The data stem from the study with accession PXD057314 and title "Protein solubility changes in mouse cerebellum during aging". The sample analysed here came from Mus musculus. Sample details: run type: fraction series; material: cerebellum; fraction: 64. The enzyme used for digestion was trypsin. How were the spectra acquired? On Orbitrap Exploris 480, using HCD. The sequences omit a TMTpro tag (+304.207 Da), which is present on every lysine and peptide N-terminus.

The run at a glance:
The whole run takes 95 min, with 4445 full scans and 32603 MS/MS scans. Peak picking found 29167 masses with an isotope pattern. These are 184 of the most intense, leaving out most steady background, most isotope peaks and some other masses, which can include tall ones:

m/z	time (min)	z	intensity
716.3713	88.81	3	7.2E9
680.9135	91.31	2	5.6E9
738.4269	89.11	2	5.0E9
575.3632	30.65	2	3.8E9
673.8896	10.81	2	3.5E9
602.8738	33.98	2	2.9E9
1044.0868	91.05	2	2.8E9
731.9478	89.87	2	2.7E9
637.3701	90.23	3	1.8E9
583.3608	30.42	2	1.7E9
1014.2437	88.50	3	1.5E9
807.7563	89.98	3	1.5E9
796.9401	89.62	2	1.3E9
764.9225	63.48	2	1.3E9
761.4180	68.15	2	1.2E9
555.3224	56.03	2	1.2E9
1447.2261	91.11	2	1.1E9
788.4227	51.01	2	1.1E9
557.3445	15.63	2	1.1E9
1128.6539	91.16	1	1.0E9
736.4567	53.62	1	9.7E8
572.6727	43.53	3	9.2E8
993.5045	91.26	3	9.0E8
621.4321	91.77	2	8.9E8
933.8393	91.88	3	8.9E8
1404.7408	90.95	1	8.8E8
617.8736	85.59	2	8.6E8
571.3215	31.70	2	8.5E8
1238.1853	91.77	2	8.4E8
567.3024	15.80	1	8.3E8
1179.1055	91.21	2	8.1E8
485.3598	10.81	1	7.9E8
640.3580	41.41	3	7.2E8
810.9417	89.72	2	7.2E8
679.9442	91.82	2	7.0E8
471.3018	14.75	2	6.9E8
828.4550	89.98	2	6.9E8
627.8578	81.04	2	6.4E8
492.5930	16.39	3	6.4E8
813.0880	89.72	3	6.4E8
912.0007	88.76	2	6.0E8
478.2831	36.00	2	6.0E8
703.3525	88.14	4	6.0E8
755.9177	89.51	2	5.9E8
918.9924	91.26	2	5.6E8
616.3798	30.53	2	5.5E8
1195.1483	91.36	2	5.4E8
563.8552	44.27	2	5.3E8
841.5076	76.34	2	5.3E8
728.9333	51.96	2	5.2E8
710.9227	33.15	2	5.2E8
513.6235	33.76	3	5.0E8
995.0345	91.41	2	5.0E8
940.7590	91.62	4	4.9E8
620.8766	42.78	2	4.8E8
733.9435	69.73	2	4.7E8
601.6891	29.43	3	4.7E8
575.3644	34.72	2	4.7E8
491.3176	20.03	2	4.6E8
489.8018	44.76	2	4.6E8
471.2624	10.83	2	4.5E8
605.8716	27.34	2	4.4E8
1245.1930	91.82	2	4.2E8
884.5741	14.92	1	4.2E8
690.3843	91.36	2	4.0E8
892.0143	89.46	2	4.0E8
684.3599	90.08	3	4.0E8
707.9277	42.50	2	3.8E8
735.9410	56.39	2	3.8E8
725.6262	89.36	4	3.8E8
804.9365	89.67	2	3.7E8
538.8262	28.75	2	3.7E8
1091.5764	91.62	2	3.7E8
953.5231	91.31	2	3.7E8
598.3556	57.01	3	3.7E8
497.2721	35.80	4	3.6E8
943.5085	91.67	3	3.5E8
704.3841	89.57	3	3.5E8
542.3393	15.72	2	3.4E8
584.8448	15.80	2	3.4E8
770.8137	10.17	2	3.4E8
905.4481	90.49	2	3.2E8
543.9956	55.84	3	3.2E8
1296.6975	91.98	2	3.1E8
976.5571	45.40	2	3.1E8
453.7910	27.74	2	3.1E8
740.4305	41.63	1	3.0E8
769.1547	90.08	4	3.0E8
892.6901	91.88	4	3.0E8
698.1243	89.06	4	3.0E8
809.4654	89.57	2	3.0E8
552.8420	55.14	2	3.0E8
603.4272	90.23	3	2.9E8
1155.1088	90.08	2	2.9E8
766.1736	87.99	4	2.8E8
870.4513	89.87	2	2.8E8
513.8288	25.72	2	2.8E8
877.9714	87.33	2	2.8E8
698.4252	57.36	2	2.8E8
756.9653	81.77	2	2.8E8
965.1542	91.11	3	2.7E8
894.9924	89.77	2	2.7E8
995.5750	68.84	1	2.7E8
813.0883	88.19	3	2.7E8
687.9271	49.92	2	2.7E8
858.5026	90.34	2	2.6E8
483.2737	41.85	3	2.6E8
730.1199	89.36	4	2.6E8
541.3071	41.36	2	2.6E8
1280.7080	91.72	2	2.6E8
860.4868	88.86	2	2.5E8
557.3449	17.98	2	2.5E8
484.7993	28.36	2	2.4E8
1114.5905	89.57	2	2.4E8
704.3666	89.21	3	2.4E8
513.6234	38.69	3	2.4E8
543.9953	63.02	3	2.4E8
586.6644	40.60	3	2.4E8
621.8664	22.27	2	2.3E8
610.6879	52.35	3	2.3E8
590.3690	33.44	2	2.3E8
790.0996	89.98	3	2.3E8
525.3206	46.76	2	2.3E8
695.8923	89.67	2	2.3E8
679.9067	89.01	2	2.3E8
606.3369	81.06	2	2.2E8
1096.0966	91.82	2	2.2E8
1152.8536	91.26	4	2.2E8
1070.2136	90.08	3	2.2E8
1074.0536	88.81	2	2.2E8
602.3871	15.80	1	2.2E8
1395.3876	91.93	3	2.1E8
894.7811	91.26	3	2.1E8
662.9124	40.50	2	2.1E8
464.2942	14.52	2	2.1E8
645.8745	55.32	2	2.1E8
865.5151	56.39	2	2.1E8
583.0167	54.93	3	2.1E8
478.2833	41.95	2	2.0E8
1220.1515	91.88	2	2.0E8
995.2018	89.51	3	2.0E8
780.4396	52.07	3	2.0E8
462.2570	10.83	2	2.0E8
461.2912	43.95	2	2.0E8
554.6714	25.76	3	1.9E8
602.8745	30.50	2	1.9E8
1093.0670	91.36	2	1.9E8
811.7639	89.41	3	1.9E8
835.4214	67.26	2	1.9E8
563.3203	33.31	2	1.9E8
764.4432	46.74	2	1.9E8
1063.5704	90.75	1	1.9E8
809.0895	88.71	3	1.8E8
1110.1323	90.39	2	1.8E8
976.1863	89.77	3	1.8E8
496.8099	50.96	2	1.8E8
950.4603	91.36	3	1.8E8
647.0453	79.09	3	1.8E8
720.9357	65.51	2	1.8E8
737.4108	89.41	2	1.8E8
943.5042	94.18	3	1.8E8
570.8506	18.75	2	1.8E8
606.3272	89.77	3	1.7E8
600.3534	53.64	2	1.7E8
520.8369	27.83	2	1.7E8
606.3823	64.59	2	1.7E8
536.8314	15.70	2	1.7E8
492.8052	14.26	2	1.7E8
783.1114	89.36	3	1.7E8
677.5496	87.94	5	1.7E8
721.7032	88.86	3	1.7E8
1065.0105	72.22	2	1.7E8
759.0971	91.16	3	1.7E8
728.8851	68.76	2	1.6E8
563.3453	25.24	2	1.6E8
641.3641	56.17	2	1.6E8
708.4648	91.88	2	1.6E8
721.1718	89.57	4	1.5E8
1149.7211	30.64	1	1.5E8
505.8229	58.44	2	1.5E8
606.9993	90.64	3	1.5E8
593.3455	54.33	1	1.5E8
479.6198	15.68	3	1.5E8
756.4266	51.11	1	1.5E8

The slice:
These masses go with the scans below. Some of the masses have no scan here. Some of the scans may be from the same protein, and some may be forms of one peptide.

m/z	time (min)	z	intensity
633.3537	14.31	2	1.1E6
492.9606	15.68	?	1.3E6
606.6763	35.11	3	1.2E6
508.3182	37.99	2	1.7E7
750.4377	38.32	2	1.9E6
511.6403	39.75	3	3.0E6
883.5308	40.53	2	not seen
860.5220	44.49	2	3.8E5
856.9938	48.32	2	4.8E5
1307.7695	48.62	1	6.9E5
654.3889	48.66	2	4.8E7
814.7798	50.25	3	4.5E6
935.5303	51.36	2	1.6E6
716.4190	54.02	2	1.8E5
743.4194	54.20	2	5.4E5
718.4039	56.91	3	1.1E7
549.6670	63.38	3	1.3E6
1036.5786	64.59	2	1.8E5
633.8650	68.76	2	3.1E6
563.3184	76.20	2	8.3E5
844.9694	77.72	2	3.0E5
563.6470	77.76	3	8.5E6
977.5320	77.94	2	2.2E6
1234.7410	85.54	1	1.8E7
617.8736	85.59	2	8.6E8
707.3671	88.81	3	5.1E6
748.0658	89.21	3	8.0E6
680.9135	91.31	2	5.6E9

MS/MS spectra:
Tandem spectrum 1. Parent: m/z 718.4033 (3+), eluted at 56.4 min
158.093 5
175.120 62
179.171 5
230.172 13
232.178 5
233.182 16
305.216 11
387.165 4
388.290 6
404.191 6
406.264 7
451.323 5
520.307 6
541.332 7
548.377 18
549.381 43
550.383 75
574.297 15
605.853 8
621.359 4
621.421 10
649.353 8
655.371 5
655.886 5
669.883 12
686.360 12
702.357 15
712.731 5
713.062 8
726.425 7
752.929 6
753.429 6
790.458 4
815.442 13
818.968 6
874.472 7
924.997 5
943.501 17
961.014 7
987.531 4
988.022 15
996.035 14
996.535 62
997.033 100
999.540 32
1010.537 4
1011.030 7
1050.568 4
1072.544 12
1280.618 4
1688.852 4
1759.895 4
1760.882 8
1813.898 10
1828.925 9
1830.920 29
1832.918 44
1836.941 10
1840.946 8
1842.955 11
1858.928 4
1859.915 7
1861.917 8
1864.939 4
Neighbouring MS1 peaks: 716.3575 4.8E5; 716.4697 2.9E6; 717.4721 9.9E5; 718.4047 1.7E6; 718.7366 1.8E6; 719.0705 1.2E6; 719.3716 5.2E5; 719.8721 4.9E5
Annotated peaks: 158.093 is y1-17, 175.120 is y1, 305.216 is tag ion, 387.165 is y3-17, 404.191 is y3, 406.264 is b1, 520.307 is b2, 541.332 is b4^2+, 574.297 is y5, 605.853 is b5^2+, 621.359 is a3, 649.353 is b3, 669.883 is b6^2+, 702.357 is y6, 712.731 is precursor-17^3+, 713.062 is precursor-17^3+ 13C, 726.425 is b7^2+, 752.929 is y10^2+, 753.429 is y10^2+ 13C, 790.458 is b8^2+, 815.442 is y7, 818.968 is b9^2+, 874.472 is y12^2+, 943.501 is y8, 1072.544 is y9
Best hit: TNEKEQLQGLNDR
Confidence in the match: 0.99

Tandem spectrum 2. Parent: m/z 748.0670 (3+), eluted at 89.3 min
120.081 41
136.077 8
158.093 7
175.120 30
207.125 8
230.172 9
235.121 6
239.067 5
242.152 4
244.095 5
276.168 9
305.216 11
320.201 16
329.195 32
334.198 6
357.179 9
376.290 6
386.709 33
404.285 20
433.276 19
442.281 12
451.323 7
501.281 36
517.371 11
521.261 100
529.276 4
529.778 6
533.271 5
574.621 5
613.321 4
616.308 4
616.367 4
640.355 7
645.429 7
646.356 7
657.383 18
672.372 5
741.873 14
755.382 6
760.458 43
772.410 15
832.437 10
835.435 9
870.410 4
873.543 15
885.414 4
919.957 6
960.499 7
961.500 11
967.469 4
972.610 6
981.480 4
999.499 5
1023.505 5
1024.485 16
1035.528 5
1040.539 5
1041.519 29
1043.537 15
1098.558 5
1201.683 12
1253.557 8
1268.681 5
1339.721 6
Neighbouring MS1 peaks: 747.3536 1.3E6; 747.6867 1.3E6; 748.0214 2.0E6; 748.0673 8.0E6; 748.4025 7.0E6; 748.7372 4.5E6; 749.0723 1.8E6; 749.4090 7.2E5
Annotated peaks: 158.093 is y1-17, 175.120 is y1, 242.152 is LQ internal, 244.095 is QD internal, 276.168 is y2, 305.216 is tag ion, 329.195 is y6^2+, 357.179 is LQD internal, 376.290 is a1, 386.709 is y7^2+, 404.285 is b1, 501.281 is y5, 517.371 is b2, 521.261 is y10^2+, 640.355 is y6-17, 645.429 is b3, 657.383 is y6, 741.873 is y14^2+, 755.382 is y7-17, 760.458 is b4, 772.410 is y7, 870.410 is y8-17, 873.543 is b5, 919.957 is y17^2+, 967.469 is y9-17, 972.610 is b6, 1023.505 is y10-18, 1024.485 is y10-17, 1041.519 is y10, 1201.683 is b8, 1253.557 is y12-17
Best hit: VLQDLVNDGPDDRPAGTR
Confidence in the match: 0.99

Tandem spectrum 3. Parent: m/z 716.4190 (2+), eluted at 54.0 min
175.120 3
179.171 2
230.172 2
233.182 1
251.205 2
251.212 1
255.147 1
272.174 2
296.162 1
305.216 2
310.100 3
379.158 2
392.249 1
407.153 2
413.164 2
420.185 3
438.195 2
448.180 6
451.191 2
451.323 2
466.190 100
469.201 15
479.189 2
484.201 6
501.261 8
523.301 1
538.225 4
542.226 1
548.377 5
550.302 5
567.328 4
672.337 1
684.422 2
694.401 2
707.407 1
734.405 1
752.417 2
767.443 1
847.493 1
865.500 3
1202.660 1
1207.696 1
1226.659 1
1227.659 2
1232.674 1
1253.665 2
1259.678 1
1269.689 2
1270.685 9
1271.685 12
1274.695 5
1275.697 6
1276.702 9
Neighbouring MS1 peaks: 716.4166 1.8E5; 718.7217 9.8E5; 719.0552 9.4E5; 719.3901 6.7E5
Annotated peaks: 175.120 is y1, 255.147 is y2-17, 272.174 is y2, 305.216 is tag ion, 392.249 is b1, 550.302 is y5-17, 567.328 is y5, 707.407 is precursor-18^2+, 734.405 is b5-18, 752.417 is b5, 767.443 is y7, 847.493 is b6-18, 865.500 is b6
Best hit: SSVSSLPPTPR
Confidence in the match: 0.90

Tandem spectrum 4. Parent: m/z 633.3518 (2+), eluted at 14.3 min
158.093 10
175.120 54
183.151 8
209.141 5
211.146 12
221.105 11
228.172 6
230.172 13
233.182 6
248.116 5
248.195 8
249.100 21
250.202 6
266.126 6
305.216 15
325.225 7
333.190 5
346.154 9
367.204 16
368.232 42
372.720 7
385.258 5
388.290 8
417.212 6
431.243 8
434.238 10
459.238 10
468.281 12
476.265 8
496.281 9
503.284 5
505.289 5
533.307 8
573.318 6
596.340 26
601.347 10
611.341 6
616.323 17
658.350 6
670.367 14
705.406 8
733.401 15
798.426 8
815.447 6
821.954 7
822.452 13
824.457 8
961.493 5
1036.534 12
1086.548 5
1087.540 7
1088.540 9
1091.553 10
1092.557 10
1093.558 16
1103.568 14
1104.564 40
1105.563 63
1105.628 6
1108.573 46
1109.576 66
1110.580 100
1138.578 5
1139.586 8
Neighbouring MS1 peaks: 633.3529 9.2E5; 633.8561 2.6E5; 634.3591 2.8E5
Annotated peaks: 158.093 is y1-17, 175.120 is y1, 305.216 is tag ion, 333.190 is y3, 417.212 is y4-17, 434.238 is y4, 468.281 is b1, 533.307 is y5, 596.340 is b2, 670.367 is y6, 705.406 is a3, 733.401 is b3, 798.426 is y7, 815.447 is b4-17
Best hit: YQHVTGTR
Confidence in the match: 0.99

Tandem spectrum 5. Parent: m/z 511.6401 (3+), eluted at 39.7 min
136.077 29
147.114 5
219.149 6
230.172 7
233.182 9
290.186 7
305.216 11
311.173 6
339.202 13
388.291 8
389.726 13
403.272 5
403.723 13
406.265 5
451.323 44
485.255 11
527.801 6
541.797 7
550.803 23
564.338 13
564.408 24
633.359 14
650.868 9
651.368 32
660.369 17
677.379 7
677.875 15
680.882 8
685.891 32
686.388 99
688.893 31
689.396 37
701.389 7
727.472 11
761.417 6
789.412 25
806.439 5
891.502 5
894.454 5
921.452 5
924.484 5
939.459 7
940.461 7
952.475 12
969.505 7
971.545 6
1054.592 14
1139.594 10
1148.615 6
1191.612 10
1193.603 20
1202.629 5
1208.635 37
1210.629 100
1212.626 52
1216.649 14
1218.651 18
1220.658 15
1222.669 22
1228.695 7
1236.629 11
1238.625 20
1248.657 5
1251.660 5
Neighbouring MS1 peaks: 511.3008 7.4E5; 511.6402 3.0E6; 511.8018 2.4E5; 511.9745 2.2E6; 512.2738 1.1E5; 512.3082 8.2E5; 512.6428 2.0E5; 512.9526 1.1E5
Annotated peaks: 136.077 is Imm-Y, 305.216 is tag ion, 339.202 is b3^2+, 403.723 is b4^2+, 406.265 is b1, 451.323 is y1, 485.255 is b5^2+, 541.797 is b6^2+, 564.408 is y2, 660.369 is b3-17, 727.472 is y3, 789.412 is b4-17, 806.439 is b4, 952.475 is b5-17, 969.505 is b5, 971.545 is y5
Best hit: TRDEYIK
Confidence in the match: 0.99

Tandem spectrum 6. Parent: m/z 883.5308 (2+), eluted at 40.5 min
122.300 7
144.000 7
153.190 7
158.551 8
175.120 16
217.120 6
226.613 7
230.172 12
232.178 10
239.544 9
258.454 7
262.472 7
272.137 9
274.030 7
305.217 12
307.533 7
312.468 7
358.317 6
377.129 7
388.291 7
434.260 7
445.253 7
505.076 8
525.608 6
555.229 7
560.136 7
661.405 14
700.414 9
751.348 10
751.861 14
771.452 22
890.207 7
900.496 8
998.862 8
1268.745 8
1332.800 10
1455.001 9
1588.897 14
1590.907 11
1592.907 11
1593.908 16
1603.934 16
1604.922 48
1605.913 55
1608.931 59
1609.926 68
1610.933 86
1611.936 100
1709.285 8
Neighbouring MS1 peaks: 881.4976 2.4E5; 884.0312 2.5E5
Annotated peaks: 175.120 is y1, 305.217 is tag ion, 434.260 is b1, 445.253 is y4, 661.405 is b7^2+, 700.414 is y7, 771.452 is y8, 900.496 is y9, 1332.800 is y10
Best hit: EKEAGVVAQAR
Confidence in the match: 0.90

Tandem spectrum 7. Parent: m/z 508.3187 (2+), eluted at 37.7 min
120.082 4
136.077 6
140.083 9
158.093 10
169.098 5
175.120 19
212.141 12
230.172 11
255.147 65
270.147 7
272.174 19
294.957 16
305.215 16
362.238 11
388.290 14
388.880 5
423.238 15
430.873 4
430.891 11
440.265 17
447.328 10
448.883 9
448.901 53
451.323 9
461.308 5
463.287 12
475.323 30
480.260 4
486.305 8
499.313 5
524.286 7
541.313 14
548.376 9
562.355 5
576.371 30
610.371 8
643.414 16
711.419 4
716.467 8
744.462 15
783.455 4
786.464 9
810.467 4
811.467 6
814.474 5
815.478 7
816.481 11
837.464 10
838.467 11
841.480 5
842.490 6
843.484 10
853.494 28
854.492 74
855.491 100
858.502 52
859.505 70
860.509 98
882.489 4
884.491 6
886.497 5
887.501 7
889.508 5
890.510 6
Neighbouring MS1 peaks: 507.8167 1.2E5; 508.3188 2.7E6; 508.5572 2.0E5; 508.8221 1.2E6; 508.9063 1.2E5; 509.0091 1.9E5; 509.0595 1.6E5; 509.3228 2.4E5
Annotated peaks: 158.093 is y1-17, 175.120 is y1, 255.147 is y2-17, 272.174 is y2, 305.215 is tag ion, 423.238 is y4-17, 440.265 is y4, 463.287 is b2, 499.313 is precursor-18^2+, 548.376 is a3, 576.371 is b3, 610.371 is y6, 716.467 is a5, 744.462 is b5
Best hit: TGIPAPR
Confidence in the match: 0.55
Could also be: GIPATPR, probability 0.35
Different peptides fit this precursor.

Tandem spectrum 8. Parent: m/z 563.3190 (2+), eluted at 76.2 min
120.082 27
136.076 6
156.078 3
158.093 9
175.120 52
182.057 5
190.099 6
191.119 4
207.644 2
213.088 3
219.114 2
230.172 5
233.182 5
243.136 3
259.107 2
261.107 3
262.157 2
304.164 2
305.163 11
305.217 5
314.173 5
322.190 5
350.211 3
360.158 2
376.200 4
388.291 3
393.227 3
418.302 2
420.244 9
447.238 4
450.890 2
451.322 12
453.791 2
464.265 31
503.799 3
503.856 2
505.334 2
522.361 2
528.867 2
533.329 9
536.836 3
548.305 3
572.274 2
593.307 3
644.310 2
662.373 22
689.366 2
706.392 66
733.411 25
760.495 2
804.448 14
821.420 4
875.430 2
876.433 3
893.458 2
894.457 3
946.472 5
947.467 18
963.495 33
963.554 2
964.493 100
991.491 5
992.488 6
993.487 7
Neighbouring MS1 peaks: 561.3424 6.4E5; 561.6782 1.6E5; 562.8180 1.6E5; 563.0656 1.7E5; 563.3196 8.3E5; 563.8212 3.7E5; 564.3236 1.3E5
Annotated peaks: 120.082 is Imm-F, 158.093 is y1-17, 175.120 is y1, 191.119 is AF-28 internal, 219.114 is AF internal, 243.136 is LE internal, 305.163 is y2-17, 305.217 is tag ion, 314.173 is LEA internal, 322.190 is y2, 376.200 is y3-17, 393.227 is y3, 420.244 is b1, 447.238 is y4-17, 464.265 is y4, 505.334 is a2, 533.329 is b2, 593.307 is y5, 662.373 is b3, 689.366 is y6-17, 706.392 is y6, 733.411 is b4, 804.448 is b5
Best hit: DLEAAFR
Confidence in the match: 0.99

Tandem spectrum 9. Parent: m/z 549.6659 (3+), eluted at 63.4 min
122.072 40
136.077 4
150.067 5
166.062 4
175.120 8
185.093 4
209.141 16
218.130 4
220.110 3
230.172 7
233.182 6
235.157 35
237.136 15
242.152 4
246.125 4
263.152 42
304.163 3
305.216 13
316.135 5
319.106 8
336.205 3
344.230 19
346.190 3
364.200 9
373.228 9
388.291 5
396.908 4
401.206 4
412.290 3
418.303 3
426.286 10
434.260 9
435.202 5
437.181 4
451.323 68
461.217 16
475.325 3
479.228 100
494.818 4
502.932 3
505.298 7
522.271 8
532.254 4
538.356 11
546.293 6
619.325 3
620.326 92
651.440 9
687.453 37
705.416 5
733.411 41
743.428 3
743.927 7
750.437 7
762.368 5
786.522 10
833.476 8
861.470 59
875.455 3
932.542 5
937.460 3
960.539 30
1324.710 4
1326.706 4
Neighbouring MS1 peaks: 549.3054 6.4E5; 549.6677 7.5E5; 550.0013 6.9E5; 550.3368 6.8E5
Annotated peaks: 209.141 is VH-28 internal, 237.136 is VH internal, 242.152 is LQ internal, 305.216 is tag ion, 336.205 is VHV internal, 344.230 is y3^2+, 434.260 is b1, 451.323 is y1, 505.298 is b2, 620.326 is b3, 687.453 is y3, 705.416 is a4, 733.411 is b4, 786.522 is y4, 833.476 is a5, 861.470 is b5, 932.542 is a6, 960.539 is b6
Best hit: EADLQVHVK
Confidence in the match: 0.99

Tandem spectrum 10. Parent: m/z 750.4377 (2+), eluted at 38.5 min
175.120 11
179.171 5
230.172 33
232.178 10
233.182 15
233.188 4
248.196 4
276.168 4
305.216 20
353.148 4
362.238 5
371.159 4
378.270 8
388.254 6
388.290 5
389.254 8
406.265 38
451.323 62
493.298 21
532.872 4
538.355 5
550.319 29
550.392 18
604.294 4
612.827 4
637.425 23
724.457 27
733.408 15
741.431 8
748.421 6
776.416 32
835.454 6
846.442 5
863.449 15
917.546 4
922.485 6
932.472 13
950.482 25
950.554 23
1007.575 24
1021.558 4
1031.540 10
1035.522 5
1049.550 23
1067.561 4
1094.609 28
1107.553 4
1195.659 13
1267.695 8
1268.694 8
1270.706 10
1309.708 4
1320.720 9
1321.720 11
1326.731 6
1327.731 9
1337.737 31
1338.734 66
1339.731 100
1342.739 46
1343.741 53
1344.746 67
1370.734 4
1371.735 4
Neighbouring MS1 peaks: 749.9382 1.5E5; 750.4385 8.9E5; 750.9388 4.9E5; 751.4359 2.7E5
Annotated peaks: 305.216 is tag ion, 371.159 is SGPE internal, 378.270 is a1, 406.265 is b1, 451.323 is y1, 493.298 is b2, 550.319 is b3, 550.392 is y2, 637.425 is y3, 724.457 is y4, 741.431 is precursor-18^2+, 748.421 is a5, 776.416 is b5, 835.454 is a6, 863.449 is b6, 922.485 is a7, 932.472 is b7-18, 950.482 is b7, 950.554 is y6, 1007.575 is y7, 1021.558 is a8, 1031.540 is b8-18, 1049.550 is b8, 1094.609 is y8
Best hit: TSGPESSVK
Confidence in the match: 0.99

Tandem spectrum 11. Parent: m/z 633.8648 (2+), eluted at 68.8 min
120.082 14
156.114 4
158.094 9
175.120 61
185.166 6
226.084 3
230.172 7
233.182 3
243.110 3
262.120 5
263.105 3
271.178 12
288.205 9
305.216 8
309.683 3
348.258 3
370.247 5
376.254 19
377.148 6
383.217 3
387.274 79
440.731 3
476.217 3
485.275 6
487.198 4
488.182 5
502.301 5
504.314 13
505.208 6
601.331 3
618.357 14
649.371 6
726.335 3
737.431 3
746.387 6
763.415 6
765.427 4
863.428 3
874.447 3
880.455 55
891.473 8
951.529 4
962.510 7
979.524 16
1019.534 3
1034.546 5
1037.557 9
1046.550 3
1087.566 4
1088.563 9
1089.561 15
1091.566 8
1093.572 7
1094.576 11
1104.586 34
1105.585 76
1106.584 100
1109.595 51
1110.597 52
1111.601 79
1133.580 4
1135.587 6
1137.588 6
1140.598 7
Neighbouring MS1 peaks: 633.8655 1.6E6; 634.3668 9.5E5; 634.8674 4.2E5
Annotated peaks: 120.082 is Imm-F, 158.094 is y1-17, 175.120 is y1, 271.178 is y2-17, 288.205 is y2, 305.216 is tag ion, 348.258 is a1, 370.247 is y3-17, 376.254 is b1, 377.148 is NFD internal, 387.274 is y3, 476.217 is NFDV internal, 485.275 is y4-17, 502.301 is y4, 504.314 is b2, 505.208 is QNFD internal, 601.331 is b3-17, 618.357 is b3, 649.371 is y5, 737.431 is a4, 746.387 is y6-17, 763.415 is y6, 765.427 is b4, 863.428 is b5-17, 874.447 is y7-17, 880.455 is b5, 891.473 is y7, 951.529 is a6, 979.524 is b6
Best hit: AQNFDVIR
Confidence in the match: 0.99

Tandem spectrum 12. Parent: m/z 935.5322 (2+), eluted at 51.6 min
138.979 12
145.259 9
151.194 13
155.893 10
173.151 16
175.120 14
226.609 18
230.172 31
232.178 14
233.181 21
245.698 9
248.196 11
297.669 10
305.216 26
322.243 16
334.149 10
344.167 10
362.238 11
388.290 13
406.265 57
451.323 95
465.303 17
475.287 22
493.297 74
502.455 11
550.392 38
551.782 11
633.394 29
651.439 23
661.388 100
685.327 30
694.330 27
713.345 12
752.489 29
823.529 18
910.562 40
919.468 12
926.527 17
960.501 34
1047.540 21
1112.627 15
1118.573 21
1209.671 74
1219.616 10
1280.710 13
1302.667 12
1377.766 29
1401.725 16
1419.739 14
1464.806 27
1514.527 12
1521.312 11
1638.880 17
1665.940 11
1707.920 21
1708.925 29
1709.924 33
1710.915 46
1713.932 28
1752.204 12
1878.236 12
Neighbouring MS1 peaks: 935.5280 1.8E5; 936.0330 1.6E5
Annotated peaks: 305.216 is tag ion, 406.265 is b1, 451.323 is y1, 465.303 is a2, 475.287 is b2-18, 493.297 is b2, 550.392 is y2, 633.394 is a4, 651.439 is y3, 661.388 is b4, 752.489 is y4, 823.529 is y5, 910.562 is y6, 926.527 is precursor-18^2+, 960.501 is b7, 1047.540 is b8, 1112.627 is y8, 1118.573 is b9, 1209.671 is y9, 1219.616 is b10, 1280.710 is y10, 1302.667 is b11-18, 1377.766 is y11, 1401.725 is b12-18, 1419.739 is b12, 1464.806 is y12
Best hit: TSPAPSDSATTVK
Confidence in the match: 0.99

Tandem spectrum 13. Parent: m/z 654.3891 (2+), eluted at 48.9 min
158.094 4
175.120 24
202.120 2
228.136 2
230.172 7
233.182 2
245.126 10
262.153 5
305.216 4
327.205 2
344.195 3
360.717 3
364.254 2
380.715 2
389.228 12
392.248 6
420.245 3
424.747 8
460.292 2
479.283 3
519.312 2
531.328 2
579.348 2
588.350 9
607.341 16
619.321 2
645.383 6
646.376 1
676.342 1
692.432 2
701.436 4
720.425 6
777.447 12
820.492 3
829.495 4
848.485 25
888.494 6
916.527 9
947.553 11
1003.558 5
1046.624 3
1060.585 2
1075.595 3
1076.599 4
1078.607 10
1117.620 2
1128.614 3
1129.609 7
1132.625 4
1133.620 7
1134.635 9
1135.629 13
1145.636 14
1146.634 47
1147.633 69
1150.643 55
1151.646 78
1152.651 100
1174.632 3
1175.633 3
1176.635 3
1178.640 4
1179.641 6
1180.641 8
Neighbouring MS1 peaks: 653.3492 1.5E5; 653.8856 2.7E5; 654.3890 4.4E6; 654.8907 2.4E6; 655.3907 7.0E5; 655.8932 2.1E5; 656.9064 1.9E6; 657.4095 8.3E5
Annotated peaks: 158.094 is y1-17, 175.120 is y1, 228.136 is GAV internal, 245.126 is y2-17, 262.153 is y2, 305.216 is tag ion, 327.205 is GAVV internal, 344.195 is y3-17, 364.254 is a1, 392.248 is b1, 460.292 is y4, 479.283 is b2, 531.328 is y5, 579.348 is a3, 588.350 is y6, 607.341 is b3, 645.383 is precursor-18^2+, 692.432 is a4, 701.436 is y7, 720.425 is b4, 777.447 is b5, 820.492 is a6, 829.495 is y8, 848.485 is b6, 916.527 is y9, 947.553 is b7, 1046.624 is b8
Best hit: SSQIGAVVSR
Confidence in the match: 0.99
Another precursor seems to contribute: DVLGSAASGAR, 2+, precursor 654.37. Ions: 519.312 is b2, 619.321 is y7, 676.342 is y8, 888.494 is y10, 1133.620 is b10

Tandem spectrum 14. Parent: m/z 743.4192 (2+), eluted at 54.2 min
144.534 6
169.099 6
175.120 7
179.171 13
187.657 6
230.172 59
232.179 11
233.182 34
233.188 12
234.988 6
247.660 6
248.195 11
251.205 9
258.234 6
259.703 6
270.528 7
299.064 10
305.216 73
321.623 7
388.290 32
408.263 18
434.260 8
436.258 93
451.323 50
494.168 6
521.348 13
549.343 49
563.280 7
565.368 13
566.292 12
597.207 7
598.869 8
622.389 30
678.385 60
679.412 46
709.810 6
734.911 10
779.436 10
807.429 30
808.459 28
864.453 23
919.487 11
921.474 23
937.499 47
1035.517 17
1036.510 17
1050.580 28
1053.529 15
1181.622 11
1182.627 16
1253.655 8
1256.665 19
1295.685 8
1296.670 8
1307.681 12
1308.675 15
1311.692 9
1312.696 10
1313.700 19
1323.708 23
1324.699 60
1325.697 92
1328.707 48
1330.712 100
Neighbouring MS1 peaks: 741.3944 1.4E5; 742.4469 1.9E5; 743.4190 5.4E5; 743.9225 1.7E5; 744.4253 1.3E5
Annotated peaks: 305.216 is tag ion, 408.263 is a1, 436.258 is b1, 451.323 is y1, 521.348 is a2, 549.343 is b2, 565.368 is y2, 622.389 is y3, 678.385 is b3, 679.412 is y4, 734.911 is precursor-17^2+, 779.436 is a4, 807.429 is b4, 808.459 is y5, 864.453 is b5, 919.487 is y6-18, 921.474 is b6, 937.499 is y6, 1035.517 is b7, 1050.580 is y7
Best hit: MIEEGGNK
Confidence in the match: 0.99

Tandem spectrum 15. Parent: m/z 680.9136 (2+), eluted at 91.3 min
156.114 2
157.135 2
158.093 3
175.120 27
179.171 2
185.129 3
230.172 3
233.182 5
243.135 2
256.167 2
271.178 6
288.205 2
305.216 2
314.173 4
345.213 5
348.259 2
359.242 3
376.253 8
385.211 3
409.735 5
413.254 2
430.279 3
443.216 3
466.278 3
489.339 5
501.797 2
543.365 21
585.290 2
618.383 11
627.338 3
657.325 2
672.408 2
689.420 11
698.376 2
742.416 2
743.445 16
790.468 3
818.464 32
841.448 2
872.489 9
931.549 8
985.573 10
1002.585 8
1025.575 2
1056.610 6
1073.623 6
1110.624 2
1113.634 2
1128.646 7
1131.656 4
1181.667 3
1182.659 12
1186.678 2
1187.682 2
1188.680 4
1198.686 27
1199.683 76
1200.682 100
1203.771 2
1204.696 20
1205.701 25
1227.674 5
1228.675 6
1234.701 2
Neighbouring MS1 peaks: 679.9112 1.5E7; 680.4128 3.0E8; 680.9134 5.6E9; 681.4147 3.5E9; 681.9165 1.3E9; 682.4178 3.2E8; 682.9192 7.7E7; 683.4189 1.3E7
Annotated peaks: 158.093 is y1-17, 175.120 is y1, 256.167 is LAA internal, 271.178 is y2-17, 288.205 is y2, 305.216 is tag ion, 314.173 is LEA internal, 348.259 is a1, 359.242 is y3, 376.253 is b1, 385.211 is AELA internal, 413.254 is y4-17, 430.279 is y4, 443.216 is LEAE internal, 489.339 is b2, 543.365 is y5, 618.383 is b3, 672.408 is y6, 689.420 is b4, 743.445 is y7, 790.468 is a5, 818.464 is b5, 872.489 is y8, 931.549 is b6, 985.573 is y9, 1002.585 is b7, 1073.623 is b8
Best hit: ALEAELAALR
Confidence in the match: 0.99

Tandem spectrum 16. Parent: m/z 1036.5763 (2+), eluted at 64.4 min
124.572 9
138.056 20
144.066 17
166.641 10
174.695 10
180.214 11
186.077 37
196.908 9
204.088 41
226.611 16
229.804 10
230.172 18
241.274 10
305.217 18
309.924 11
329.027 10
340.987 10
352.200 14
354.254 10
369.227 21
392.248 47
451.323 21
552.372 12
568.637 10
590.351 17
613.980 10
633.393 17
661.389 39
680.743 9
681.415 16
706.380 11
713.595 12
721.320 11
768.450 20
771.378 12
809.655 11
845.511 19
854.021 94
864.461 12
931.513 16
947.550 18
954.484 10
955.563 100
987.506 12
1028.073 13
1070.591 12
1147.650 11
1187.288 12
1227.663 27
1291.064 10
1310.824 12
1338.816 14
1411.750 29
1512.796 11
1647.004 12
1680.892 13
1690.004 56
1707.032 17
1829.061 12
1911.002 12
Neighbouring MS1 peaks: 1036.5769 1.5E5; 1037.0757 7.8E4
Annotated peaks: 305.217 is tag ion, 392.248 is b1, 451.323 is y1, 552.372 is y2, 590.351 is b3, 633.393 is a4, 661.389 is b4, 681.415 is y3, 706.380 is y10^2+, 768.450 is y4, 931.513 is y5, 1070.591 is b8, 1227.663 is y8, 1411.750 is y10, 1680.892 is y13
Best hit: SPTAPSPQAYSETK
Confidence in the match: 0.90

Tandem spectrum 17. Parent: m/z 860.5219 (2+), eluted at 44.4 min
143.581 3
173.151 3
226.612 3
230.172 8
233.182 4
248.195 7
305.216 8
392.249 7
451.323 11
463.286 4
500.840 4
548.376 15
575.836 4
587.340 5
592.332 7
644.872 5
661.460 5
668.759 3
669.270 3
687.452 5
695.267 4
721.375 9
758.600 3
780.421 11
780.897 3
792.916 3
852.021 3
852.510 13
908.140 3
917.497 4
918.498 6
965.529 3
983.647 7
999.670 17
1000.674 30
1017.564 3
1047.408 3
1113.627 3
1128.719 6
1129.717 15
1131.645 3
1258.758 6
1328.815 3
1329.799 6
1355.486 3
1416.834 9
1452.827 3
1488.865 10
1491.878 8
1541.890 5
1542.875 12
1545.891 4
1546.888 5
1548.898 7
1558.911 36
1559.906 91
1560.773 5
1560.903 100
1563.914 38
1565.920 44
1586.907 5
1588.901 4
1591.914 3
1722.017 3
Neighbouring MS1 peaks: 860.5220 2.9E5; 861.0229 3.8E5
Annotated peaks: 305.216 is tag ion, 392.249 is b1, 451.323 is y1, 463.286 is b2, 548.376 is y2, 592.332 is b3, 687.452 is y3-17, 721.375 is b4, 917.497 is b6, 999.670 is y6, 1128.719 is y7
Best hit: SAEEPVVRPK
Confidence in the match: 0.90

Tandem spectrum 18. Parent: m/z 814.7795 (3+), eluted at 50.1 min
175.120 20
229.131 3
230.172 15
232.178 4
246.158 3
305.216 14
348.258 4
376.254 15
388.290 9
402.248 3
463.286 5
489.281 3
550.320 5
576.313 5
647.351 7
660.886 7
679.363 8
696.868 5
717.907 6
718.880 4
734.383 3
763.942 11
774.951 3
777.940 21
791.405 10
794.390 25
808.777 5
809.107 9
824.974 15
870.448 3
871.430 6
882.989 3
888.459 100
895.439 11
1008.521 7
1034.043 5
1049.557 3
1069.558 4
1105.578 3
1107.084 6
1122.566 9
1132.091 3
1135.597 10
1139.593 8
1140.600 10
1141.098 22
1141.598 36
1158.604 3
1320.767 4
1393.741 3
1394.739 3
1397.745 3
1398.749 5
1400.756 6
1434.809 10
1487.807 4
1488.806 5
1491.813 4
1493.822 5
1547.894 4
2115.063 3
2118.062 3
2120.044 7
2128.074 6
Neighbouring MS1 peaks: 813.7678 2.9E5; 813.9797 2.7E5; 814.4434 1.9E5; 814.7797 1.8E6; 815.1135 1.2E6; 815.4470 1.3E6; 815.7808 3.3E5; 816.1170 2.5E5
Annotated peaks: 175.120 is y1, 229.131 is y2-17, 246.158 is y2, 305.216 is tag ion, 348.258 is a1, 376.254 is b1, 402.248 is y4, 463.286 is b2, 489.281 is y5, 550.320 is b3, 576.313 is y6, 647.351 is y7, 660.886 is y11^2+, 679.363 is b4, 717.907 is y12^2+, 734.383 is y8, 777.940 is b9^2+, 791.405 is y9, 794.390 is b5, 808.777 is precursor-18^3+, 809.107 is precursor-17^3+, 824.974 is y14^2+, 870.448 is y10-18, 871.430 is y10-17, 888.459 is y10, 895.439 is b6, 1008.521 is b7, 1034.043 is y18^2+, 1049.557 is b16^2+, 1122.566 is b8, 1320.767 is y11, 1434.809 is y12, 1547.894 is y13
Best hit: ASSEDTLNKPGSASSGVAR
Confidence in the match: 0.99

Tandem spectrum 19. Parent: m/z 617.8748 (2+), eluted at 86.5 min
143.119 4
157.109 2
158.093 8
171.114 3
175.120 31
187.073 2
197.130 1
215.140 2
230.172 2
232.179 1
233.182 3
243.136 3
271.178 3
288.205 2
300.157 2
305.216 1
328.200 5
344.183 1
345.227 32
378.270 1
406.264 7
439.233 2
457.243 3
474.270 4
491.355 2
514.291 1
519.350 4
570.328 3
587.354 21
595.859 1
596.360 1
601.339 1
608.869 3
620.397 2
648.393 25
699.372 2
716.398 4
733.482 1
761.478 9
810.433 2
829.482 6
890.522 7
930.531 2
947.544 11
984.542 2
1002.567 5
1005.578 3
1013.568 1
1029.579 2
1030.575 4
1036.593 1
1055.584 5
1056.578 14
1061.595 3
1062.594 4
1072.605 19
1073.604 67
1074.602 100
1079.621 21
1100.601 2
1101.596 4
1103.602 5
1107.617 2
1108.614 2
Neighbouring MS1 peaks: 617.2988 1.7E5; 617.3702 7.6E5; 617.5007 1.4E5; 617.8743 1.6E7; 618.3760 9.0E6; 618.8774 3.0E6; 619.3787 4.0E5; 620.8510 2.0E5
Annotated peaks: 157.109 is y1-18, 158.093 is y1-17, 175.120 is y1, 271.178 is y2-17, 288.205 is y2, 300.157 is IEG internal, 305.216 is tag ion, 328.200 is y3-17, 345.227 is y3, 378.270 is a1, 406.264 is b1, 457.243 is y4-17, 474.270 is y4, 491.355 is a2, 519.350 is b2, 570.328 is y5-17, 587.354 is y5, 608.869 is precursor-18^2+, 620.397 is a3, 648.393 is b3, 699.372 is y6-17, 716.398 is y6, 733.482 is a4, 761.478 is b4, 829.482 is y7, 890.522 is b5, 947.544 is b6
Best hit: TIEIEGLR
Confidence in the match: 0.99

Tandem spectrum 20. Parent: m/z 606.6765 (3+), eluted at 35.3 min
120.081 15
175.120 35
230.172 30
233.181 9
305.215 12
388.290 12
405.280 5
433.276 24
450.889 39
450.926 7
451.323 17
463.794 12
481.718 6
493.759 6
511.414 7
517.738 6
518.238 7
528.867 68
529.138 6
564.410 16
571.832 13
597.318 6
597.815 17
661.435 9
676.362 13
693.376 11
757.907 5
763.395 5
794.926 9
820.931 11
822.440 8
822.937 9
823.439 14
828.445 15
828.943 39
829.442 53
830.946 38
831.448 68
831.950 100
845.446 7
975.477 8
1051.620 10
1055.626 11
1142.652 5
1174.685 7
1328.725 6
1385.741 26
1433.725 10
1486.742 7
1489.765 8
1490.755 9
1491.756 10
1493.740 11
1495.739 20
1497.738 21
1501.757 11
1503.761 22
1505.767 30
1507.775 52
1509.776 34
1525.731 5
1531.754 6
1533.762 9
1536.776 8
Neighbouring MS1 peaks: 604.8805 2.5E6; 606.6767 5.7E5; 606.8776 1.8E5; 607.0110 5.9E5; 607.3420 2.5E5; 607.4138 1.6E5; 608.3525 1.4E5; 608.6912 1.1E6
Annotated peaks: 120.081 is Imm-F, 175.120 is y1, 305.215 is tag ion, 405.280 is a1, 433.276 is b1, 463.794 is y5^2+, 571.832 is y7^2+, 661.435 is y3-17, 676.362 is b4, 693.376 is y10^2+, 763.395 is b5, 975.477 is b7-18, 1055.626 is y6, 1142.652 is y7, 1328.725 is y9, 1385.741 is y10
Best hit: QGGESETFAKR
Confidence in the match: 0.99

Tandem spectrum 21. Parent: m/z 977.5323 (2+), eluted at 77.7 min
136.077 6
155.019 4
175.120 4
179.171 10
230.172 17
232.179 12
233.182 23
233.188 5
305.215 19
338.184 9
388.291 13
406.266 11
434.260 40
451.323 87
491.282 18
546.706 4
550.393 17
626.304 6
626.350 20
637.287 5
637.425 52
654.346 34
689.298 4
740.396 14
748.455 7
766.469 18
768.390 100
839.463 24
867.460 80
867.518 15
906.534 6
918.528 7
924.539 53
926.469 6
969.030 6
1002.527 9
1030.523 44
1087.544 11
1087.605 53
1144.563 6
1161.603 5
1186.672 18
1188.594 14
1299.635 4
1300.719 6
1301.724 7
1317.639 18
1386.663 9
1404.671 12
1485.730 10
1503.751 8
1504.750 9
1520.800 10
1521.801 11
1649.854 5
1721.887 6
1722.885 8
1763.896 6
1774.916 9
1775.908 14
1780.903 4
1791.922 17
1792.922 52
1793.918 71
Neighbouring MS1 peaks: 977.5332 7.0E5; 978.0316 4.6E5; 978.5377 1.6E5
Annotated peaks: 136.077 is Imm-Y, 305.215 is tag ion, 406.266 is a1, 434.260 is b1, 451.323 is y1, 491.282 is b2, 550.393 is y2, 626.350 is a3, 637.425 is y3, 654.346 is b3, 740.396 is a4, 748.455 is y4-18, 766.469 is y4, 768.390 is b4, 839.463 is a5, 867.460 is b5, 867.518 is y5, 906.534 is y6-18, 924.539 is y6, 1002.527 is a6, 1030.523 is b6, 1087.544 is b7, 1087.605 is y7, 1186.672 is y8, 1188.594 is b8, 1299.635 is b9-18, 1300.719 is y9, 1301.724 is y9 13C, 1317.639 is b9, 1386.663 is b10-18, 1404.671 is b10, 1485.730 is b11-18, 1503.751 is b11, 1504.750 is b11 13C, 1520.800 is y11, 1521.801 is y11 13C
Best hit: EGYNVYGTESVK
Confidence in the match: 0.99

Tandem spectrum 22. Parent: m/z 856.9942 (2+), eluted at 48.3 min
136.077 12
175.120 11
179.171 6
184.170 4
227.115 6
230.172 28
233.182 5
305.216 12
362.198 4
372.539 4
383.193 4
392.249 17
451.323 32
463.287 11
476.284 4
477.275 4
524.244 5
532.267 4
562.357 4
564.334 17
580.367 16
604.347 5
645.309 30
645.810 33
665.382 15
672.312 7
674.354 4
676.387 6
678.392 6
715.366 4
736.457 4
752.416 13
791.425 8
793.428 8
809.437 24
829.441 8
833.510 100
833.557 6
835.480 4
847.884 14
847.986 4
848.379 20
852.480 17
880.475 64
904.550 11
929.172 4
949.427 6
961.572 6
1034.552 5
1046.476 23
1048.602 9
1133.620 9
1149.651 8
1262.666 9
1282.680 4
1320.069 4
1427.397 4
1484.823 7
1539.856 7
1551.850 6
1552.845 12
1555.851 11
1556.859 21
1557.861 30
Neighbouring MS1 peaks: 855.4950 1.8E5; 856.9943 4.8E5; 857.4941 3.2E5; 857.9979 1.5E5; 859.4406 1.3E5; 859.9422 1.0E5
Annotated peaks: 305.216 is tag ion, 383.193 is PGVE internal, 392.249 is b1, 451.323 is y1, 463.287 is b2, 562.357 is y2-18, 564.334 is b3, 580.367 is y2, 665.382 is b4, 736.457 is y4, 752.416 is b5, 791.425 is b6-18, 809.437 is b6, 833.510 is y5, 847.986 is precursor-18^2+, 852.480 is a7, 880.475 is b7, 904.550 is y6, 961.572 is y7, 1034.552 is b9, 1048.602 is y8, 1133.620 is b10, 1149.651 is y9, 1262.666 is b11
Best hit: SATTSGAPGVEK
Confidence in the match: 0.99

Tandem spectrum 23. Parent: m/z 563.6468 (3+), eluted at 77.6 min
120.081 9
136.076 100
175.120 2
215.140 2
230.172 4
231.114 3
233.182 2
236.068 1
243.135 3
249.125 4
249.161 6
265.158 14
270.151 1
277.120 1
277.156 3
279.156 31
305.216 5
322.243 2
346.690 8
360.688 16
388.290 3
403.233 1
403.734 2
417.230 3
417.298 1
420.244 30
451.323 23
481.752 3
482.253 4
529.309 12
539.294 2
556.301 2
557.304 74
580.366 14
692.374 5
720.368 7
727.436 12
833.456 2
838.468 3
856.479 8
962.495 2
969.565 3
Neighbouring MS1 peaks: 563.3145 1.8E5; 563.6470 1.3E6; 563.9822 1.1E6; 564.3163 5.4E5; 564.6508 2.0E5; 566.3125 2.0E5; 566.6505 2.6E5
Annotated peaks: 120.081 is Imm-F, 136.076 is Imm-Y, 215.140 is LE-28 internal, 243.135 is LE internal, 249.125 is EF-28 internal, 249.161 is YL-28 internal, 270.151 is b2-18^2+, 277.120 is EF internal, 277.156 is YL internal, 279.156 is b2^2+, 305.216 is tag ion, 360.688 is b3^2+, 417.230 is b4^2+, 420.244 is b1, 451.323 is y1, 481.752 is b5^2+, 482.253 is b5^2+ 13C, 529.309 is a2, 539.294 is b2-18, 557.304 is b2, 580.366 is y2, 692.374 is a3, 720.368 is b3, 727.436 is y3, 833.456 is b4, 838.468 is y4-18, 856.479 is y4, 962.495 is b5, 969.565 is y5
Best hit: DHYLEFEK
Confidence in the match: 0.99

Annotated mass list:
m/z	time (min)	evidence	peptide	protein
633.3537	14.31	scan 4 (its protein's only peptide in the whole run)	YQHVTGTR	Mipep (rests on one peptide)
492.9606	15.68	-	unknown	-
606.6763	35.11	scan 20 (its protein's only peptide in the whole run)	QGGESETFAKR	Smad4 (rests on one peptide)
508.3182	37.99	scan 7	TGIPAPR (uncertain)	Specc1, if the peptide is right
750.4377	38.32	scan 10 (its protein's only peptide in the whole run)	TSGPESSVK	Pogz (rests on one peptide)
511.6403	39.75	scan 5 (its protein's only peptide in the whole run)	TRDEYIK	Cd109 (rests on one peptide)
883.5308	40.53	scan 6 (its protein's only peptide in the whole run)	EKEAGVVAQAR	Nudt12 (rests on one peptide)
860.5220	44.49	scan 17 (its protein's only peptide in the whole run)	SAEEPVVRPK	Pja1 (rests on one peptide)
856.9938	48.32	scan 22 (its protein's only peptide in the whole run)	SATTSGAPGVEK	Ralgapa2 (rests on one peptide)
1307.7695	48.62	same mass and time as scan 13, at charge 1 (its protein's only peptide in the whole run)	SSQIGAVVSR	Pnpo (rests on one peptide)
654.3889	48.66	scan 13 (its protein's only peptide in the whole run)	SSQIGAVVSR	Pnpo (rests on one peptide)
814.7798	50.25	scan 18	ASSEDTLNKPGSASSGVAR	Specc1
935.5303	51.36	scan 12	TSPAPSDSATTVK	Specc1
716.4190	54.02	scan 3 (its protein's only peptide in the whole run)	SSVSSLPPTPR	Srcin1 (rests on one peptide)
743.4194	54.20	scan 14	MIEEGGNK	Dtnb
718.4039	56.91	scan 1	TNEKEQLQGLNDR	Ina
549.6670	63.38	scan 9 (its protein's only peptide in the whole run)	EADLQVHVK	Znf423 (rests on one peptide)
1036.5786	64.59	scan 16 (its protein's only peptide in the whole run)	SPTAPSPQAYSETK	Cgnl1 (rests on one peptide)
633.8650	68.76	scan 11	AQNFDVIR	Dtnb
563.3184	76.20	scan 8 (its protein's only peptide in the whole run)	DLEAAFR	Kmt5c (rests on one peptide)
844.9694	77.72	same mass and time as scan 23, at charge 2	DHYLEFEK	Psd3
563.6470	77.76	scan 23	DHYLEFEK	Psd3
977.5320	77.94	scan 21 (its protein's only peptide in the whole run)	EGYNVYGTESVK	Gria3 (rests on one peptide)
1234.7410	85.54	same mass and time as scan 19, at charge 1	TIEIEGLR	Ina
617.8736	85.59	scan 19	TIEIEGLR	Ina
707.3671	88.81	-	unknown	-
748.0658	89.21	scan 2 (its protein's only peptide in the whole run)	VLQDLVNDGPDDRPAGTR	Pdlim3 (rests on one peptide)
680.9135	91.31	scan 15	ALEAELAALR	Ina

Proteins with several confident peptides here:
- Scans 1, 15 and 19: 3 peptides of Alpha-internexin (Ina, P46660). These scans cover residues 92-104, 121-130 and 323-330 of its 501 residues.
- Scans 11 and 14: 2 peptides of Dystrobrevin beta (Dtnb, O70585). These scans cover residues 1-8 and 24-31 of its 659 residues.
- Scans 12 and 18: 2 peptides of Cytospin-B (Specc1, Q5SXY1). These scans cover residues 53-71 and 809-821 of its 1067 residues. Scan 7 may belong here too.